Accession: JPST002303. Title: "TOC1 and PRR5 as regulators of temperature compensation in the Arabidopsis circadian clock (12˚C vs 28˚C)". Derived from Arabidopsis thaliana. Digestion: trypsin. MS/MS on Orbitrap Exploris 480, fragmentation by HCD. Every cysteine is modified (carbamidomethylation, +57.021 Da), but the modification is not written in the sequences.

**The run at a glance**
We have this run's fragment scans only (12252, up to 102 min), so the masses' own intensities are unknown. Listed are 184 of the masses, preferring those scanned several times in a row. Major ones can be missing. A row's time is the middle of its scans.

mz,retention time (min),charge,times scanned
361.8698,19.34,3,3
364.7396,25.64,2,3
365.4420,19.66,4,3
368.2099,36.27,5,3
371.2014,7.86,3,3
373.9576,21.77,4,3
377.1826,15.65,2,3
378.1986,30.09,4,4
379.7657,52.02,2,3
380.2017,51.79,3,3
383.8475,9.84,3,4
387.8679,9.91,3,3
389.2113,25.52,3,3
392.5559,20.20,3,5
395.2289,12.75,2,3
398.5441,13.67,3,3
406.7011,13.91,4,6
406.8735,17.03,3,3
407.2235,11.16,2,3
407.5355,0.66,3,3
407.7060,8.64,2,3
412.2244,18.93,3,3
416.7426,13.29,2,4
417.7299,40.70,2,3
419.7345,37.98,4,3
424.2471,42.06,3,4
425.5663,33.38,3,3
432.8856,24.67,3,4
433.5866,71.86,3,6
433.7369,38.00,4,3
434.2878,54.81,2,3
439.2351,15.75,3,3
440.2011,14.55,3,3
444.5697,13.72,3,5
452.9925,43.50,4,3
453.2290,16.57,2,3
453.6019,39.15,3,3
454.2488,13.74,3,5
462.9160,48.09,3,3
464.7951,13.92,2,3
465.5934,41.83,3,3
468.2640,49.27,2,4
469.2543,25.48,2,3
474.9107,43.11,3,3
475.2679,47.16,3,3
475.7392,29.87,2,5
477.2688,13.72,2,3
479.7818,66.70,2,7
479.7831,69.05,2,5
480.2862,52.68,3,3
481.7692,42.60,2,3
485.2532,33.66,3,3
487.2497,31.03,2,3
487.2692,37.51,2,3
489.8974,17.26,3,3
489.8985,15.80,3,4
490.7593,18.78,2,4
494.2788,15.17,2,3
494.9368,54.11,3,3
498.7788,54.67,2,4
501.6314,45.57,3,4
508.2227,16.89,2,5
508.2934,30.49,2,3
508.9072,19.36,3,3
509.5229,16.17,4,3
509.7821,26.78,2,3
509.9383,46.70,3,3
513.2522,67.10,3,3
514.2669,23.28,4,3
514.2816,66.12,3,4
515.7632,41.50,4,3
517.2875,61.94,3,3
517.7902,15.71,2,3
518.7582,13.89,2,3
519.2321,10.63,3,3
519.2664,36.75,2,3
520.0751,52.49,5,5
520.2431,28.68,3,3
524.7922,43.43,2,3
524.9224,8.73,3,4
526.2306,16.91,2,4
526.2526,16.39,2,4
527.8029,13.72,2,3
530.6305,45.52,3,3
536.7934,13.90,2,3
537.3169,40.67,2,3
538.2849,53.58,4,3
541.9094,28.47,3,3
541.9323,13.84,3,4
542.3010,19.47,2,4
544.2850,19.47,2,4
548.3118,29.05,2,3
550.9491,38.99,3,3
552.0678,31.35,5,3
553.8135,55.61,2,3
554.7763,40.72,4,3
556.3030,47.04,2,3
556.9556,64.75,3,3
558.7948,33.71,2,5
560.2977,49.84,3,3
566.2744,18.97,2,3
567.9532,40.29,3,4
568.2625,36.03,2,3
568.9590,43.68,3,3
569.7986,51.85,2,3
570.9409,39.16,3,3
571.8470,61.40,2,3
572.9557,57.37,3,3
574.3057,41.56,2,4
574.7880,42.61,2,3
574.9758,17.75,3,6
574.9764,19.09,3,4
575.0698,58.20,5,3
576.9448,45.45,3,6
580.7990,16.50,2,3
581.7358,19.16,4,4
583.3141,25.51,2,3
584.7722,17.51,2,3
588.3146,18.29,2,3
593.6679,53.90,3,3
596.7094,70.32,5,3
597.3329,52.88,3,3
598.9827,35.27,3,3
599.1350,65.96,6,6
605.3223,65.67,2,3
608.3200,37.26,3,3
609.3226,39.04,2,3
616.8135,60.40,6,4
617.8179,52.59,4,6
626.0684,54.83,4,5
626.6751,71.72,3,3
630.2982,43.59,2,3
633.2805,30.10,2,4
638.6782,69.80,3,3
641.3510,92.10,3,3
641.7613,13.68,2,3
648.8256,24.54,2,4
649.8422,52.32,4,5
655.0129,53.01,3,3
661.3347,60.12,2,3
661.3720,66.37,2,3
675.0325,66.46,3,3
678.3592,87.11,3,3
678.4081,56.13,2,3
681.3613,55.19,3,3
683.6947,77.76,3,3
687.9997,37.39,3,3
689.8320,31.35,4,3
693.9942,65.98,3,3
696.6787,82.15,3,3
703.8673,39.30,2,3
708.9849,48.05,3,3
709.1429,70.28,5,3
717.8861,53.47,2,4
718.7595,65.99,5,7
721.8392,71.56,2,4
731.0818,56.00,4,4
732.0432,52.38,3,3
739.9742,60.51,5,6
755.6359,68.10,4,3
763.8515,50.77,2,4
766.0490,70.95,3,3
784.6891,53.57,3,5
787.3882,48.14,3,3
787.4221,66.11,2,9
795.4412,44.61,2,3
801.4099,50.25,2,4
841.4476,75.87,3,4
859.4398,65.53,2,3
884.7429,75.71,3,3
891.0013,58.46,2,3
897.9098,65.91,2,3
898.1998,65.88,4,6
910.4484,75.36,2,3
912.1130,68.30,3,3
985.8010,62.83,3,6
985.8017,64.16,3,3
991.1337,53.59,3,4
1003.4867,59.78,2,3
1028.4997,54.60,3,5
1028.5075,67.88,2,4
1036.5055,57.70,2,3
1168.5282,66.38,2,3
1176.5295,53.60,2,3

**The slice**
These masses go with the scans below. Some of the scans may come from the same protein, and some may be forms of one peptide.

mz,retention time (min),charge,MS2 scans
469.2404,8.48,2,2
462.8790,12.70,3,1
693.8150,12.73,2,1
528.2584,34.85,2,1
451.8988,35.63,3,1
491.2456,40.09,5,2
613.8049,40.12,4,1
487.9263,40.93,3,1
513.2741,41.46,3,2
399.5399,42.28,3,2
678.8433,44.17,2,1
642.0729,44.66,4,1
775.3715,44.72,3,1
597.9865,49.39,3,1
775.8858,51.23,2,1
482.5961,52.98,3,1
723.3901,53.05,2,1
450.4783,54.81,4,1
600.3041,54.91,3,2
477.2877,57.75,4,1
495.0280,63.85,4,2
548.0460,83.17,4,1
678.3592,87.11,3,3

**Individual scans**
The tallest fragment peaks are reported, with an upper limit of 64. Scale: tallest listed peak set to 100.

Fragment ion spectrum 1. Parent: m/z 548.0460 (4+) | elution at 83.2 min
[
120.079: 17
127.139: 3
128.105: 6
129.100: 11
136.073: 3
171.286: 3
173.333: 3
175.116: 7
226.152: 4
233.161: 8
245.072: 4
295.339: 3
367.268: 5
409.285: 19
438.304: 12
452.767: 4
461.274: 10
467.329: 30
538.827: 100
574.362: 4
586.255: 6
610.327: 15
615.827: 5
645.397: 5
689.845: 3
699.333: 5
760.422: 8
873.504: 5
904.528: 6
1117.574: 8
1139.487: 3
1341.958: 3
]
Identified fragments: 120.079 immonium F; 175.116 y1; 461.274 y4; 574.362 y5; 586.255 b5; 615.827 y11²⁺; 645.397 y6; 699.333 b6; 760.422 y7; 873.504 y8; 1117.574 y10
Potential peptides:
  EKAPCIIFIDEIDAIGTKR [very strong, 99%]
Source protein: 26S proteasome regulatory subunit 6A homolog A (RPT5A, Q9SEI2)

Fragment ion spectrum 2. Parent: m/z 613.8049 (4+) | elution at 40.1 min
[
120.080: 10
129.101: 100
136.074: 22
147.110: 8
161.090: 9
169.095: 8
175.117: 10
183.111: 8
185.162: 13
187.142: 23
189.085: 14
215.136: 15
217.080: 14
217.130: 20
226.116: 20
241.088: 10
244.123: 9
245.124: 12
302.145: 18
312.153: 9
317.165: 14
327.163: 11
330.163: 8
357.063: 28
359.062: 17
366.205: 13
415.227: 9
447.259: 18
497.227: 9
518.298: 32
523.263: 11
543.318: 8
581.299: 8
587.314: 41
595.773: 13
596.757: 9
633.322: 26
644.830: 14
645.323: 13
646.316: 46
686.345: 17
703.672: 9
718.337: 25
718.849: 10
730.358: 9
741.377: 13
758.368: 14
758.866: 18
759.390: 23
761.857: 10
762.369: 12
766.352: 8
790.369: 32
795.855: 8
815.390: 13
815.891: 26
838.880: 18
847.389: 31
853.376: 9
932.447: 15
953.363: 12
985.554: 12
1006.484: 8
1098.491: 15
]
Identified fragments: 120.080 immonium F; 129.101 y1-H2O; 147.110 y1; 189.085 a2; 217.080 b2; 302.145 y9³⁺; 317.165 y6²⁺; 327.163 b3-H2O; 415.227 int. PFGI; 447.259 y4; 518.298 y5; 587.314 y11²⁺; 633.322 y6; 644.830 y12²⁺; 646.316 b6; 686.345 y13-CH4SO²⁺; 718.337 y13²⁺; 741.377 b7-H2O; 758.368 y15-CH4SO²⁺; 758.866 y15-CH4SO²⁺ iso1; 759.390 b7; 761.857 y14²⁺; 766.352 b14-NH3²⁺; 790.369 y15²⁺; 815.390 y16-CH4SO²⁺; 815.891 y16-CH4SO²⁺ iso1; 838.880 y16-NH3²⁺; 847.389 y16²⁺; 932.447 y18²⁺
Potential peptides:
  TDKPFGINGSM[Oxidation]DLRDGVDASGRK [very strong, 99%]
Source protein: Photosystem II 10 kDa polypeptide, chloroplastic (PSBR, P27202)

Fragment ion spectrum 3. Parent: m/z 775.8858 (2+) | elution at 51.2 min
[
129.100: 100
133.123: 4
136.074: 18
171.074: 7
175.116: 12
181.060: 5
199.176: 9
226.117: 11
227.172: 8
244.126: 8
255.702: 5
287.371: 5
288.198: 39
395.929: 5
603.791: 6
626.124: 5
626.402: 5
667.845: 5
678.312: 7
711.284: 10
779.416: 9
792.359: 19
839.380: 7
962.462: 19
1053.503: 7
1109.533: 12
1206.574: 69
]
Identified fragments: 175.116 y1; 244.126 int. DK; 288.198 y2; 603.791 y11²⁺; 667.845 y12²⁺; 678.312 y6; 792.359 y7; 962.462 y9; 1109.533 y10; 1206.574 y11
Potential peptides:
  TDKPFGINGSMDLR [very strong, 99%]
Source protein: Photosystem II 10 kDa polypeptide, chloroplastic (PSBR, P27202)

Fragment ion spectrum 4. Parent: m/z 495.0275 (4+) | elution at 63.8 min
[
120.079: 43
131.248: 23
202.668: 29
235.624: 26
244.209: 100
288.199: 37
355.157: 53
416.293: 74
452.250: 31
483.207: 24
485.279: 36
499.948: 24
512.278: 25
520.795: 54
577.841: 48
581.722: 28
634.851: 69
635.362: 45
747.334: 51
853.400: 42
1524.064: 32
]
Identified fragments: 355.157 b4; 416.293 y3; 485.279 y8²⁺; 512.278 y9-NH3²⁺; 520.795 y9²⁺; 634.851 y11²⁺
Potential peptides:
  GAPEQILDLANARPDLRK [strong, 90%]
Source protein: ATPase 1, plasma membrane-type (AHA1, P20649)

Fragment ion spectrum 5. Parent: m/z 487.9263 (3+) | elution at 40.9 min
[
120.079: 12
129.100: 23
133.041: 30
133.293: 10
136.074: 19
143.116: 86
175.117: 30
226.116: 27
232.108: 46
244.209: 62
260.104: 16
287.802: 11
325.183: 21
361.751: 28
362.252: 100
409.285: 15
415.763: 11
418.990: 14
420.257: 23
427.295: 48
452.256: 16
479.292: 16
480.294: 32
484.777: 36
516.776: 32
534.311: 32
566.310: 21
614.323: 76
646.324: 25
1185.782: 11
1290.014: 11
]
Identified fragments: 133.041 immonium C(cam); 143.116 a2; 175.117 y1; 420.257 y8-CH4SO²⁺; 452.256 y8²⁺; 484.777 y9-CH4SO²⁺; 516.776 y9²⁺; 534.311 y10-CH4SO²⁺; 566.310 y10²⁺; 614.323 y11-CH4SO²⁺; 646.324 y11²⁺
Potential peptides:
  AVCVEAGM[Oxidation]LALRR [strong, 90%]
Source protein: 26S proteasome regulatory subunit 6A homolog A (RPT5A, Q9SEI2) (or a close relative)

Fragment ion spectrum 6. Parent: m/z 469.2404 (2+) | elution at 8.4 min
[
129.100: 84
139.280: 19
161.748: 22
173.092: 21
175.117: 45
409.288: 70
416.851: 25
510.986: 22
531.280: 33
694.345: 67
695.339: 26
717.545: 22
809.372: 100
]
Identified fragments: 175.117 y1; 531.280 y5; 694.345 y6; 809.372 y7
Potential peptides:
  KDYGIGER [very strong, 99%]
Source protein: ATPase 1, plasma membrane-type (AHA1, P20649)

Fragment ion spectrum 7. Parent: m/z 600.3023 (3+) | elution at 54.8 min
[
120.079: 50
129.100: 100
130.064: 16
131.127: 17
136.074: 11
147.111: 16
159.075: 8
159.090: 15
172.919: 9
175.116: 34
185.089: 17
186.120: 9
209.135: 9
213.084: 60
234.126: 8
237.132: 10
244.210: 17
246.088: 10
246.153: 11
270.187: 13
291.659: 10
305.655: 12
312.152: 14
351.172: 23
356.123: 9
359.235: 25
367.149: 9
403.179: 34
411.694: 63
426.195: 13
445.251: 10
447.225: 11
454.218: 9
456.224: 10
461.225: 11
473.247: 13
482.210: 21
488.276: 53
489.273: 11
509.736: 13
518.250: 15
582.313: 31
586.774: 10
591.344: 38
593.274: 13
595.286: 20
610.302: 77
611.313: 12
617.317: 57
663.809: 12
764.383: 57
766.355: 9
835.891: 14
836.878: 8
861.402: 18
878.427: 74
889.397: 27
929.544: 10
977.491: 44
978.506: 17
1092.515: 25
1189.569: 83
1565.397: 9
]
Identified fragments: 120.079 immonium F; 175.116 y1; 185.089 int. PD-CO; 209.135 int. VH-CO; 213.084 int. PD; 237.132 int. VH; 246.088 int. MN; 246.153 y2; 305.655 b5²⁺; 312.152 int. PDV; 351.172 int. NVH; 359.235 y3; 403.179 b7-NH3²⁺; 411.694 b7²⁺; 426.195 int. PDVN; 445.251 a4; 456.224 b4-NH3; 461.225 b8²⁺; 473.247 b4; 482.210 int. MNVH; 488.276 y4; 509.736 b9-NH3²⁺; 518.250 b9²⁺; 582.313 a5; 586.774 y10-NH3²⁺; 593.274 b5-NH3; 595.286 y10²⁺; 610.302 b5; 617.317 y5; 764.383 y6; 835.891 y14²⁺; 861.402 y7-NH3; 878.427 y7; 977.491 y8; 1092.515 y9; 1189.569 y10
Potential peptides:
  KMNVHPDVNFEELAR [very strong, 99%]
Source protein: 26S proteasome regulatory subunit 6A homolog A (RPT5A, Q9SEI2)

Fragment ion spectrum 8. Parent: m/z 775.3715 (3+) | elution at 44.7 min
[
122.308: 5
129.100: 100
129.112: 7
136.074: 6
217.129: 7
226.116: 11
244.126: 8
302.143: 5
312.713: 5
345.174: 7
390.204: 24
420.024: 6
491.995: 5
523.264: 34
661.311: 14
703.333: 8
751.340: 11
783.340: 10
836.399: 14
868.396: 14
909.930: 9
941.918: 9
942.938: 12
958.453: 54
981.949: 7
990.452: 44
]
Compared with scan 2, the neutral mass is about 128.10 Da lighter. Shifted by that mass, divided by the ion's charge: scan 2's y5 to 390.204 (y4 here), y11²⁺ to 523.264 (y10²⁺ here), y16²⁺ to 783.340 (y15²⁺ here), y18²⁺ to 868.396 (y17²⁺ here).
Identified fragments: 129.112 immonium R; 302.143 y3-NH3; 345.174 b3; 390.204 y4; 523.264 y10²⁺; 661.311 y7; 703.333 y20³⁺; 751.340 y15-CH4SO²⁺; 783.340 y15²⁺; 836.399 y17-CH4SO²⁺; 868.396 y17²⁺; 909.930 y18-CH4SO²⁺; 941.918 y18²⁺; 958.453 y19-CH4SO²⁺; 990.452 y19²⁺
Potential peptides:
  TDKPFGINGSM[Oxidation]DLRDGVDASGR [weak, 60%]
Source protein: Photosystem II 10 kDa polypeptide, chloroplastic (PSBR, P27202), if the peptide is right

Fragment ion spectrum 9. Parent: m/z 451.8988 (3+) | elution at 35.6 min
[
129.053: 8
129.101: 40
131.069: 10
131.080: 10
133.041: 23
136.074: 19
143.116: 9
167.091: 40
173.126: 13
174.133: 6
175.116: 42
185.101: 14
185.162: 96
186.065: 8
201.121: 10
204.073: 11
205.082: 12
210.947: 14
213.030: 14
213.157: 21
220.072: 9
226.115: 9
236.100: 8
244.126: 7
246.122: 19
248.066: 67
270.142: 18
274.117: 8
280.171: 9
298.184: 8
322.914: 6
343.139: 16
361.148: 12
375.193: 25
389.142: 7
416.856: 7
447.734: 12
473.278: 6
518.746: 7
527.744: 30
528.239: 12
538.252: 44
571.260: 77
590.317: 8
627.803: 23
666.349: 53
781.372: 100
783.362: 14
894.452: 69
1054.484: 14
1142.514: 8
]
Identified fragments: 133.041 immonium C(cam); 136.074 immonium Y; 173.126 int. LS-CO; 175.116 y1; 185.162 a2; 201.121 int. LS; 213.157 b2; 220.072 int. SC-CO; 244.126 int. DK; 246.122 int. CI-CO; 248.066 int. SC; 274.117 int. CI; 343.139 int. LSC-H2O; 361.148 int. LSC; 375.193 y3; 389.142 int. CID; 447.734 y7²⁺; 518.746 y8-H2O²⁺; 527.744 y8²⁺; 538.252 y4; 571.260 y9²⁺; 627.803 y10²⁺; 666.349 y5; 781.372 y6; 894.452 y7; 1054.484 y8
Potential peptides:
  VLSCIDKYAER [very strong, 99%]
Source protein: ATPase 1, plasma membrane-type (AHA1, P20649)

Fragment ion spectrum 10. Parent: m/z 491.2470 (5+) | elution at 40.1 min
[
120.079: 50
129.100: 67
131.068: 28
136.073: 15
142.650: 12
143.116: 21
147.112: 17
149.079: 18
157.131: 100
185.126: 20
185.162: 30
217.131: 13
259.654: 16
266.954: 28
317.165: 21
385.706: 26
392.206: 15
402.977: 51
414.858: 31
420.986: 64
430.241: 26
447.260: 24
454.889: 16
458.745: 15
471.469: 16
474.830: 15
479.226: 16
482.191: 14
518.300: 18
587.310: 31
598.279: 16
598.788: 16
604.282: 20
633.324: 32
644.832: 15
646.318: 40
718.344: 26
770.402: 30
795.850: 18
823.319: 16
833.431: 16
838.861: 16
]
The same neutral mass as scan 2, in a different charge state and at about the same time. The peaks in common include that scan's y1, y4, y5, y6, y6²⁺, y11²⁺, y12²⁺ and y13²⁺.
Identified fragments: 120.079 immonium F; 129.100 y1-H2O; 147.112 y1; 259.654 y5²⁺; 317.165 y6²⁺; 430.241 y4-NH3; 447.260 y4; 479.226 y13³⁺; 518.300 y5; 587.310 y11²⁺; 633.324 y6; 644.832 y12²⁺; 646.318 b6; 718.344 y13²⁺
Potential peptides:
  TDKPFGINGSM[Oxidation]DLRDGVDASGRK [strong, 90%]
Source protein: Photosystem II 10 kDa polypeptide, chloroplastic (PSBR, P27202)

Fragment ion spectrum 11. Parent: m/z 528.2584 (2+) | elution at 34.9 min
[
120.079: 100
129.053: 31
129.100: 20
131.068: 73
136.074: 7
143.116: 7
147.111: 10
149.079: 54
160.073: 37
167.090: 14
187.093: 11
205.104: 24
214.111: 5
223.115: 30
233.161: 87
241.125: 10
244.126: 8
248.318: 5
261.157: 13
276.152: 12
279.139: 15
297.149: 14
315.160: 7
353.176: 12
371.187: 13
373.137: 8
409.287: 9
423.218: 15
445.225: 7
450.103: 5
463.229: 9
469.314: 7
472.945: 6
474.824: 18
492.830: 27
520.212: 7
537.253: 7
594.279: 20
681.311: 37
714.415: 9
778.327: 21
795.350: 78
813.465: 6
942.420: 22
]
Identified fragments: 120.079 immonium F; 129.100 y1-H2O; 147.111 y1; 233.161 a2; 261.157 b2; 276.152 y2; 423.218 y3; 594.279 y5; 681.311 y6; 778.327 y7-NH3; 795.350 y7; 942.420 y8
Potential peptides:
  LFNSGNFEK [strong, 90%]
Source protein: Myrosinase 1 (TGG1, P37702)

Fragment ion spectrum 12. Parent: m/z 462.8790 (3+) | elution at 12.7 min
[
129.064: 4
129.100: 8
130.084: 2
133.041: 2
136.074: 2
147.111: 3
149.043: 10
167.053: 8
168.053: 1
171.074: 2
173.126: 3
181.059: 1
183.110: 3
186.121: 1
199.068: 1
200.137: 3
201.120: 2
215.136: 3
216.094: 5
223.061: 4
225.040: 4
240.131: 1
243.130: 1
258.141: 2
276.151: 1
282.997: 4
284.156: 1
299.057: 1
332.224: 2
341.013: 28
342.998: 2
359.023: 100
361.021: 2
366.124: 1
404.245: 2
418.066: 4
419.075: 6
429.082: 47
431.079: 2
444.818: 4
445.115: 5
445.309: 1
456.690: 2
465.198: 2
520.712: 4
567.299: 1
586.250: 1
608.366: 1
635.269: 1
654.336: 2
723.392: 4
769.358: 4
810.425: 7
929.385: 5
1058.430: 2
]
Identified fragments: 129.100 y1-H2O; 130.084 y1-NH3; 133.041 immonium C(cam); 136.074 immonium Y; 147.111 y1; 199.068 b2-NH3; 216.094 b2; 258.141 y2-H2O; 276.151 y2; 284.156 y4²⁺; 404.245 y3; 456.690 y7-NH3²⁺; 465.198 y7²⁺; 520.712 y8-H2O²⁺; 567.299 y4; 654.336 y5; 769.358 y6; 929.385 y7; 1058.430 y8
Potential peptides:
  TNLECDSYKEK [strong, 90%]
Source protein: 26S proteasome regulatory subunit 6A homolog A (RPT5A, Q9SEI2)

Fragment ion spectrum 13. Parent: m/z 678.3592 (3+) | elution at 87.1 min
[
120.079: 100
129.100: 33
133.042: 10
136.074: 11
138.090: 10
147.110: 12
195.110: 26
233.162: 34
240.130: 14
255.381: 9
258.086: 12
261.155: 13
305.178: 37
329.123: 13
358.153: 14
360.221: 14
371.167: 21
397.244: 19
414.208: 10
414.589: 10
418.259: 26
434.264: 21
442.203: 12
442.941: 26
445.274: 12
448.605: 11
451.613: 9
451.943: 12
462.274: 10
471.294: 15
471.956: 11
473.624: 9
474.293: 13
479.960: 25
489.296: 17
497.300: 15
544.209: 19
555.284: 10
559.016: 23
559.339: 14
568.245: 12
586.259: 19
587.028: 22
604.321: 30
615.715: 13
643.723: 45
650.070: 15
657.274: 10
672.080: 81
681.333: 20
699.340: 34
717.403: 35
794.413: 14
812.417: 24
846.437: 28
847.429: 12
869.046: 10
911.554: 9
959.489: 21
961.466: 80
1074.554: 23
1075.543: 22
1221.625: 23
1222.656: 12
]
Relative to scan 1, the neutral mass is about 156.10 Da lighter. Shared peaks include that scan's b5 and b6. Moved by the same mass: that scan's y4 to 305.178 (y3 here), y5 to 418.259 (y4 here), y6 to 489.296 (y5 here), y7 to 604.321 (y6 here), y8 to 717.403 (y7 here).
Identified fragments: 120.079 immonium F; 129.100 y1-H2O; 133.042 immonium C(cam); 147.110 y1; 240.130 b2-H2O; 305.178 y3; 329.123 int. APC; 358.153 int. IDE; 371.167 int. PCI; 418.259 y4; 442.203 int. APCI; 489.296 y5; 568.245 b5-H2O; 586.259 b5; 604.321 y6; 681.333 b6-H2O; 699.340 b6; 717.403 y7; 794.413 b7-H2O; 812.417 b7; 846.437 y8; 959.489 b8; 961.466 y9; 1074.554 y10; 1221.625 y11
Potential peptides:
  EKAPCIIFIDEIDAIGTK [very strong, 99%]
Source protein: 26S proteasome regulatory subunit 6A homolog A (RPT5A, Q9SEI2)

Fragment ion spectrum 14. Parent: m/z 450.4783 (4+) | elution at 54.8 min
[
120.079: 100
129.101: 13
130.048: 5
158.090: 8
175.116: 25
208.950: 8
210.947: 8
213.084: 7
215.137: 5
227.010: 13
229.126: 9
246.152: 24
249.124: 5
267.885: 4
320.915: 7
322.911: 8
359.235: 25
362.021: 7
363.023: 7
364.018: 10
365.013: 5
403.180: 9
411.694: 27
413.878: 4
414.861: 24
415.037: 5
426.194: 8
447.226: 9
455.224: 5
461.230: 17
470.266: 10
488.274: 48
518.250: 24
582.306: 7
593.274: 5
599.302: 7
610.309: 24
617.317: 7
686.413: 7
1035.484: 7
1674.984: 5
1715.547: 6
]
Same neutral mass as scan 7, in a different charge state and at about the same time. Recurring here: scan 7's b7²⁺, b8²⁺, b9²⁺, y1, y2, y3, y4 and y5.
Identified fragments: 120.079 immonium F; 158.090 y1-NH3; 175.116 y1; 213.084 int. PD; 229.126 y2-NH3; 246.152 y2; 359.235 y3; 403.180 b7-NH3²⁺; 411.694 b7²⁺; 426.194 int. PDVN; 461.230 b8²⁺; 470.266 y4-H2O; 488.274 y4; 518.250 b9²⁺; 582.306 a5; 593.274 b5-NH3; 599.302 y5-H2O; 610.309 b5; 617.317 y5; 1035.484 b9
Potential peptides:
  KMNVHPDVNFEELAR [very strong, 99%]
Source protein: 26S proteasome regulatory subunit 6A homolog A (RPT5A, Q9SEI2)

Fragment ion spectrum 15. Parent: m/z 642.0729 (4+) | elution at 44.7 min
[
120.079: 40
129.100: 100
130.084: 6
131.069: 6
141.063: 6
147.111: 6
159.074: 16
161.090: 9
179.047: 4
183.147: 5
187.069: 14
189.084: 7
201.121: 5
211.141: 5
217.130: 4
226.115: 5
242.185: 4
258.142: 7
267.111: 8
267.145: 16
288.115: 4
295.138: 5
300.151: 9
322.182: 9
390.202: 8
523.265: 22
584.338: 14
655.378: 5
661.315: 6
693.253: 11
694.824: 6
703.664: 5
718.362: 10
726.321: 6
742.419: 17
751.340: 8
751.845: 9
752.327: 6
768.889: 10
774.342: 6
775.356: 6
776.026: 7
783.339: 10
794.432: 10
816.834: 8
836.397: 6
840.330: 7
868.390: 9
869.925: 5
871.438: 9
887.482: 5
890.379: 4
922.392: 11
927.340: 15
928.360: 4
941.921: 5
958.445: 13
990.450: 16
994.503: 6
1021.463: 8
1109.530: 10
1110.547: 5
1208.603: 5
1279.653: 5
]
Identified fragments: 120.079 immonium F; 242.185 b2; 390.202 y4; 523.265 y10²⁺; 661.315 y7; 726.321 y14²⁺; 751.340 y15-CH4SO²⁺; 751.845 y15-CH4SO²⁺ iso1; 774.342 y15-H2O²⁺; 775.356 y22³⁺; 783.339 y15²⁺; 836.397 y17-CH4SO²⁺; 868.390 y17²⁺; 887.482 b8; 941.921 y18²⁺; 958.445 y19-CH4SO²⁺; 990.450 y19²⁺
Potential peptides:
  IKTDKPFGINGSM[Oxidation]DLRDGVDASGR [strong, 90%]
Source protein: Photosystem II 10 kDa polypeptide, chloroplastic (PSBR, P27202)

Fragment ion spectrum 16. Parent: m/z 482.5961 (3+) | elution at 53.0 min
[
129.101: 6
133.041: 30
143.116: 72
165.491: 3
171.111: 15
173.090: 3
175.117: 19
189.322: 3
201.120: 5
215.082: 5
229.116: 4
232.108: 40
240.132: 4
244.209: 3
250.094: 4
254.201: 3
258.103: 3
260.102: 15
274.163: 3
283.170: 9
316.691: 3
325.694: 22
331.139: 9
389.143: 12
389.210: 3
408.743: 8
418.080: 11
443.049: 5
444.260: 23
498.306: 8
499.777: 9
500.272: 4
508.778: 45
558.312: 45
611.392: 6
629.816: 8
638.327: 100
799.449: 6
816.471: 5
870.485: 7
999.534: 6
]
Compared with scan 5, this peptide measures about 15.99 Da lighter. Recurring here: that scan's y1. Moved by the same mass, divided by the ion's charge: scan 5's y8²⁺ to 444.260, y9²⁺ to 508.778, y10²⁺ to 558.312, y11²⁺ to 638.327.
Identified fragments: 133.041 immonium C(cam); 143.116 a2; 171.111 b2; 175.117 y1; 201.120 int. VE-CO; 229.116 int. VE; 232.108 int. VC-CO; 258.103 int. EAG; 260.102 int. VC; 331.139 b3; 389.143 int. CVE; 408.743 y7²⁺; 444.260 y8²⁺; 498.306 y4-NH3; 499.777 y9-H2O²⁺; 500.272 y9-NH3²⁺; 508.778 y9²⁺; 558.312 y10²⁺; 611.392 y5-NH3; 629.816 y11-NH3²⁺; 638.327 y11²⁺; 799.449 y7-NH3; 816.471 y7; 870.485 y8-NH3; 999.534 y9-NH3
Potential peptides:
  AVCVEAGMLALRR [very strong, 99%]
Source protein: 26S proteasome regulatory subunit 6A homolog A (RPT5A, Q9SEI2) (or a close relative)

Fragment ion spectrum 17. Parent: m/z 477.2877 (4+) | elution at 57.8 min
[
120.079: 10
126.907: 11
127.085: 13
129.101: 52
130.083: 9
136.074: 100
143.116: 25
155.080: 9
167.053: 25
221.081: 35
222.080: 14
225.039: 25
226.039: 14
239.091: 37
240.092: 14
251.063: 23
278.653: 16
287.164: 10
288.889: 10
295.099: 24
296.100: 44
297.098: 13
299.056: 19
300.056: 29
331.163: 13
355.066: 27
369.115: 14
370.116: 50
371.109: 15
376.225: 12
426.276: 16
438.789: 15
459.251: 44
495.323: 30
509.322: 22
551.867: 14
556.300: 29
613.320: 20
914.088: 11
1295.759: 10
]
Identified fragments: 129.101 y1-H2O; 136.074 immonium Y; 143.116 a2; 426.276 b4; 459.251 y5; 556.300 y6; 613.320 y7
Potential peptides:
  LGVRPPKGVLLYGPPGTGK [weak, 60%]
Source protein: 26S proteasome regulatory subunit 6A homolog A (RPT5A, Q9SEI2), if the peptide is right

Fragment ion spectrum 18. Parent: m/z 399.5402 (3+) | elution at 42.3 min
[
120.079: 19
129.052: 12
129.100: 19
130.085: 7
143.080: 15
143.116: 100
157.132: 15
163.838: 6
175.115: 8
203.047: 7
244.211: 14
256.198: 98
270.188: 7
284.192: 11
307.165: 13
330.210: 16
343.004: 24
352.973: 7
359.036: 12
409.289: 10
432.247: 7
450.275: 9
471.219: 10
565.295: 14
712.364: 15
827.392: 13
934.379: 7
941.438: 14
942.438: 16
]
Identified fragments: 120.079 immonium F; 129.100 y1-H2O; 130.085 y1-NH3; 143.080 b2; 450.275 y3; 471.219 y7²⁺; 565.295 y4; 712.364 y5; 827.392 y6; 941.438 y7; 942.438 y7 iso1
Potential peptides:
  AALNDFDRFK [very strong, 99%]
Source protein: Large ribosomal subunit protein eL14z (RPL14A, Q9SIM4)

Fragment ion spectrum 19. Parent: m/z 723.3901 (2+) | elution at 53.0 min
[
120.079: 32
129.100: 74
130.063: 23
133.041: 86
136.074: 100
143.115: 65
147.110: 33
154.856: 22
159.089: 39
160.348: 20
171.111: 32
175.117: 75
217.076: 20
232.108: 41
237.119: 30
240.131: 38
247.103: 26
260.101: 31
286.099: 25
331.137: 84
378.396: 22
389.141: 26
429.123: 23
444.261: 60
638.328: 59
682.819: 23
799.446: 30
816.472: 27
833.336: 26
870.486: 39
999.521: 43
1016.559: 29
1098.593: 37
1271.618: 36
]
Same neutral mass as scan 16, at another charge and at about the same time. The peaks in common include that scan's b2, b3, y1, y7, y8²⁺ and y11²⁺.
Identified fragments: 133.041 immonium C(cam); 143.115 a2; 171.111 b2; 175.117 y1; 232.108 int. VC-CO; 260.101 int. VC; 331.137 b3; 389.141 int. CVE; 444.261 y8²⁺; 638.328 y11²⁺; 799.446 y7-NH3; 816.472 y7; 870.486 y8-NH3; 999.521 y9-NH3; 1016.559 y9; 1098.593 y10-NH3
Potential peptides:
  AVCVEAGMLALRR [very strong, 99%]
Source protein: 26S proteasome regulatory subunit 6A homolog A (RPT5A, Q9SEI2) (or a close relative)

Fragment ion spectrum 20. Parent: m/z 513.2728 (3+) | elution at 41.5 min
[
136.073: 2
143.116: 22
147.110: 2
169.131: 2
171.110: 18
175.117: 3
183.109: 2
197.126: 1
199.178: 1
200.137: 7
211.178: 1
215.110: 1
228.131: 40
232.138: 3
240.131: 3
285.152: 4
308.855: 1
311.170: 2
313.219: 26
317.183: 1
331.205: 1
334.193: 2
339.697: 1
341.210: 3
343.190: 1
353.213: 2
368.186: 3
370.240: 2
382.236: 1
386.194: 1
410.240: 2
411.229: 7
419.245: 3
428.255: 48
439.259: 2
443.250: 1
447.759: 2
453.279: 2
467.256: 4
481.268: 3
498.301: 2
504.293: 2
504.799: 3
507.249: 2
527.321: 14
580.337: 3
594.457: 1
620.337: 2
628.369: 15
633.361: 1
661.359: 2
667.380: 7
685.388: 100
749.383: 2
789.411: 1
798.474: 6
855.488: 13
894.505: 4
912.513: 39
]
Identified fragments: 136.073 immonium Y; 175.117 y1; 215.110 y2-NH3; 232.138 y2; 331.205 y3; 411.229 y4-NH3; 428.255 y4; 527.321 y5; 667.380 y11²⁺
Potential peptides:
  M[Oxidation]GLKCKNYVPVGR [strong, 90%]
Source protein: Uncharacterized CRM domain-containing protein At3g25440, chloroplastic (At3g25440, Q67XL4)
Likely interfering peptide: LLRDYQELM[Oxidation]NVK (3+), giving 147.110 y1; 498.301 b4; 620.337 y5; 661.359 b5; 749.383 y6; 789.411 b6

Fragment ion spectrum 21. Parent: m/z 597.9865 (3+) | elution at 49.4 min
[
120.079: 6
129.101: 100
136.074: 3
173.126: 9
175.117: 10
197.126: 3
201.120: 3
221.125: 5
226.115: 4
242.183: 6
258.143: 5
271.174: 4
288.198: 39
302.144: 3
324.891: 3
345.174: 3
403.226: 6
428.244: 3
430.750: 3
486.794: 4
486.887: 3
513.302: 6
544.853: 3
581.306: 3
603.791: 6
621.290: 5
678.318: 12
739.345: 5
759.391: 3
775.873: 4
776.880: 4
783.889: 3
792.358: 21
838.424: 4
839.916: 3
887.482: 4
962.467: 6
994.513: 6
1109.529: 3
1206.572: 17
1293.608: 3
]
Against scan 3, this peptide measures about 241.18 Da heavier. Recurring here: scan 3's y1, y2, y6, y7, y9, y10, y11 and y11²⁺.
Identified fragments: 120.079 immonium F; 175.117 y1; 242.183 b2; 271.174 y2-NH3; 288.198 y2; 302.144 y5-H2O²⁺; 345.174 int. KTD; 403.226 y3; 603.791 y11²⁺; 621.290 y5; 678.318 y6; 775.873 y14²⁺; 792.358 y7; 839.916 y15²⁺; 887.482 b8; 962.467 y9; 1109.529 y10; 1206.572 y11
Potential peptides:
  IKTDKPFGINGSMDLR [very strong, 99%]
Source protein: Photosystem II 10 kDa polypeptide, chloroplastic (PSBR, P27202)

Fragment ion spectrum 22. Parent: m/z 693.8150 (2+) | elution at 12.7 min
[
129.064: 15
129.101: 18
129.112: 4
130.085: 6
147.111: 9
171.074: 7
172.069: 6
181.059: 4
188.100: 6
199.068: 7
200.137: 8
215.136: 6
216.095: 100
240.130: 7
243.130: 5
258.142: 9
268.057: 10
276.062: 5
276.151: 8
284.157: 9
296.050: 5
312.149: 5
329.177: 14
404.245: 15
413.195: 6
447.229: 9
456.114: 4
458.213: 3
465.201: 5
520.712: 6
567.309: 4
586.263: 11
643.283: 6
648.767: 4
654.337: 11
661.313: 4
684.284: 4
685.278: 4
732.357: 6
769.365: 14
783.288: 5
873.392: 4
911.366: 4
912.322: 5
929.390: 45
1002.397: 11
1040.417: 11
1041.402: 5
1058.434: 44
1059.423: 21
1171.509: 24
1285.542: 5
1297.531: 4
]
Same neutral mass as scan 12, at another charge and at about the same time. Recurring here: scan 12's y2, y3, y4, y5, y6, y7, y7²⁺ and y8.
Identified fragments: 129.101 y1-H2O; 130.085 y1-NH3; 147.111 y1; 188.100 a2; 199.068 b2-NH3; 215.136 int. LE-CO; 216.095 b2; 243.130 int. LE; 258.142 y2-H2O; 276.062 int. CD; 276.151 y2; 312.149 b3-NH3; 329.177 b3; 404.245 y3; 458.213 b4; 465.201 y7²⁺; 520.712 y8-H2O²⁺; 567.309 y4; 586.263 y9²⁺; 643.283 y10²⁺; 654.337 y5; 769.365 y6; 929.390 y7; 1040.417 y8-H2O; 1041.402 y8-NH3; 1058.434 y8; 1171.509 y9; 1285.542 y10
Potential peptides:
  TNLECDSYKEK [very strong, 99%]
Source protein: 26S proteasome regulatory subunit 6A homolog A (RPT5A, Q9SEI2)

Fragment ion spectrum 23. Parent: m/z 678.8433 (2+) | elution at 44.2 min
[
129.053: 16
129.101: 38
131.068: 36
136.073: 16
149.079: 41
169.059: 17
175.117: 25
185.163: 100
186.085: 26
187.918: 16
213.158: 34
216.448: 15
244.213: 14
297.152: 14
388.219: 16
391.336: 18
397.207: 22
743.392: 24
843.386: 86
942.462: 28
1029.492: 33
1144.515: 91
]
Identified fragments: 136.073 immonium Y; 175.117 y1; 185.163 a2; 213.158 b2; 397.207 b4-H2O; 843.386 y6; 942.462 y7; 1029.492 y8; 1144.515 y9
Potential peptides:
  VIDSVYYENVR [very strong, 99%]
Source protein: Paired amphipathic helix protein Sin3-like 1 (SNL1, Q9SRH9)

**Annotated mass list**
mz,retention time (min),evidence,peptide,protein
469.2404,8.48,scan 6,KDYGIGER,AHA1
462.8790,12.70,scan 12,TNLECDSYKEK,RPT5A
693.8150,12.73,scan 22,TNLECDSYKEK,RPT5A
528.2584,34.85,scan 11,LFNSGNFEK,TGG1
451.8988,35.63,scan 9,VLSCIDKYAER,AHA1
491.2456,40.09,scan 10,TDKPFGINGSM[Oxidation]DLRDGVDASGRK,PSBR
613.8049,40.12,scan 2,TDKPFGINGSM[Oxidation]DLRDGVDASGRK,PSBR
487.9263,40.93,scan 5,AVCVEAGM[Oxidation]LALRR,RPT5A (or a close relative)
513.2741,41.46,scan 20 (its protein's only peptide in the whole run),M[Oxidation]GLKCKNYVPVGR,At3g25440 (rests on one peptide)
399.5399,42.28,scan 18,AALNDFDRFK,RPL14A
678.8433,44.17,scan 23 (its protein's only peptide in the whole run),VIDSVYYENVR,SNL1 (rests on one peptide)
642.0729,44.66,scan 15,IKTDKPFGINGSM[Oxidation]DLRDGVDASGR,PSBR
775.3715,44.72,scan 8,TDKPFGINGSM[Oxidation]DLRDGVDASGR (uncertain),"PSBR, if the peptide is right"
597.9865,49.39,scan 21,IKTDKPFGINGSMDLR,PSBR
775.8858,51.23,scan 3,TDKPFGINGSMDLR,PSBR
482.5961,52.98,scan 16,AVCVEAGMLALRR,RPT5A (or a close relative)
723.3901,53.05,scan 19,AVCVEAGMLALRR,RPT5A (or a close relative)
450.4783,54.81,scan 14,KMNVHPDVNFEELAR,RPT5A
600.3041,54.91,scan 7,KMNVHPDVNFEELAR,RPT5A
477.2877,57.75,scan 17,LGVRPPKGVLLYGPPGTGK (uncertain),"RPT5A, if the peptide is right"
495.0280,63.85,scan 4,GAPEQILDLANARPDLRK,AHA1
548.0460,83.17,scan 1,EKAPCIIFIDEIDAIGTKR,RPT5A
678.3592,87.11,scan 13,EKAPCIIFIDEIDAIGTK,RPT5A

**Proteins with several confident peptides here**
- Scans 1, 5, 7, 12, 13, 14, 16, 19 and 22: 5 peptides of 26S proteasome regulatory subunit 6A homolog A (RPT5A, Q9SEI2). These scans cover residues 46-56, 262-280, 357-371 and 383-395 of its 424 residues. 1 of the peptides could also come from a close relative. Scan 17 may belong here too.
- Scans 2, 3, 10, 15 and 21: 4 peptides of Photosystem II 10 kDa polypeptide, chloroplastic (PSBR, P27202). These scans cover residues 47-71 of its 140 residues. Scan 8 may belong here too.
- Scans 4, 6 and 9: 3 peptides of ATPase 1, plasma membrane-type (AHA1, P20649). These scans cover residues 424-441, 443-453 and 864-871 of its 949 residues.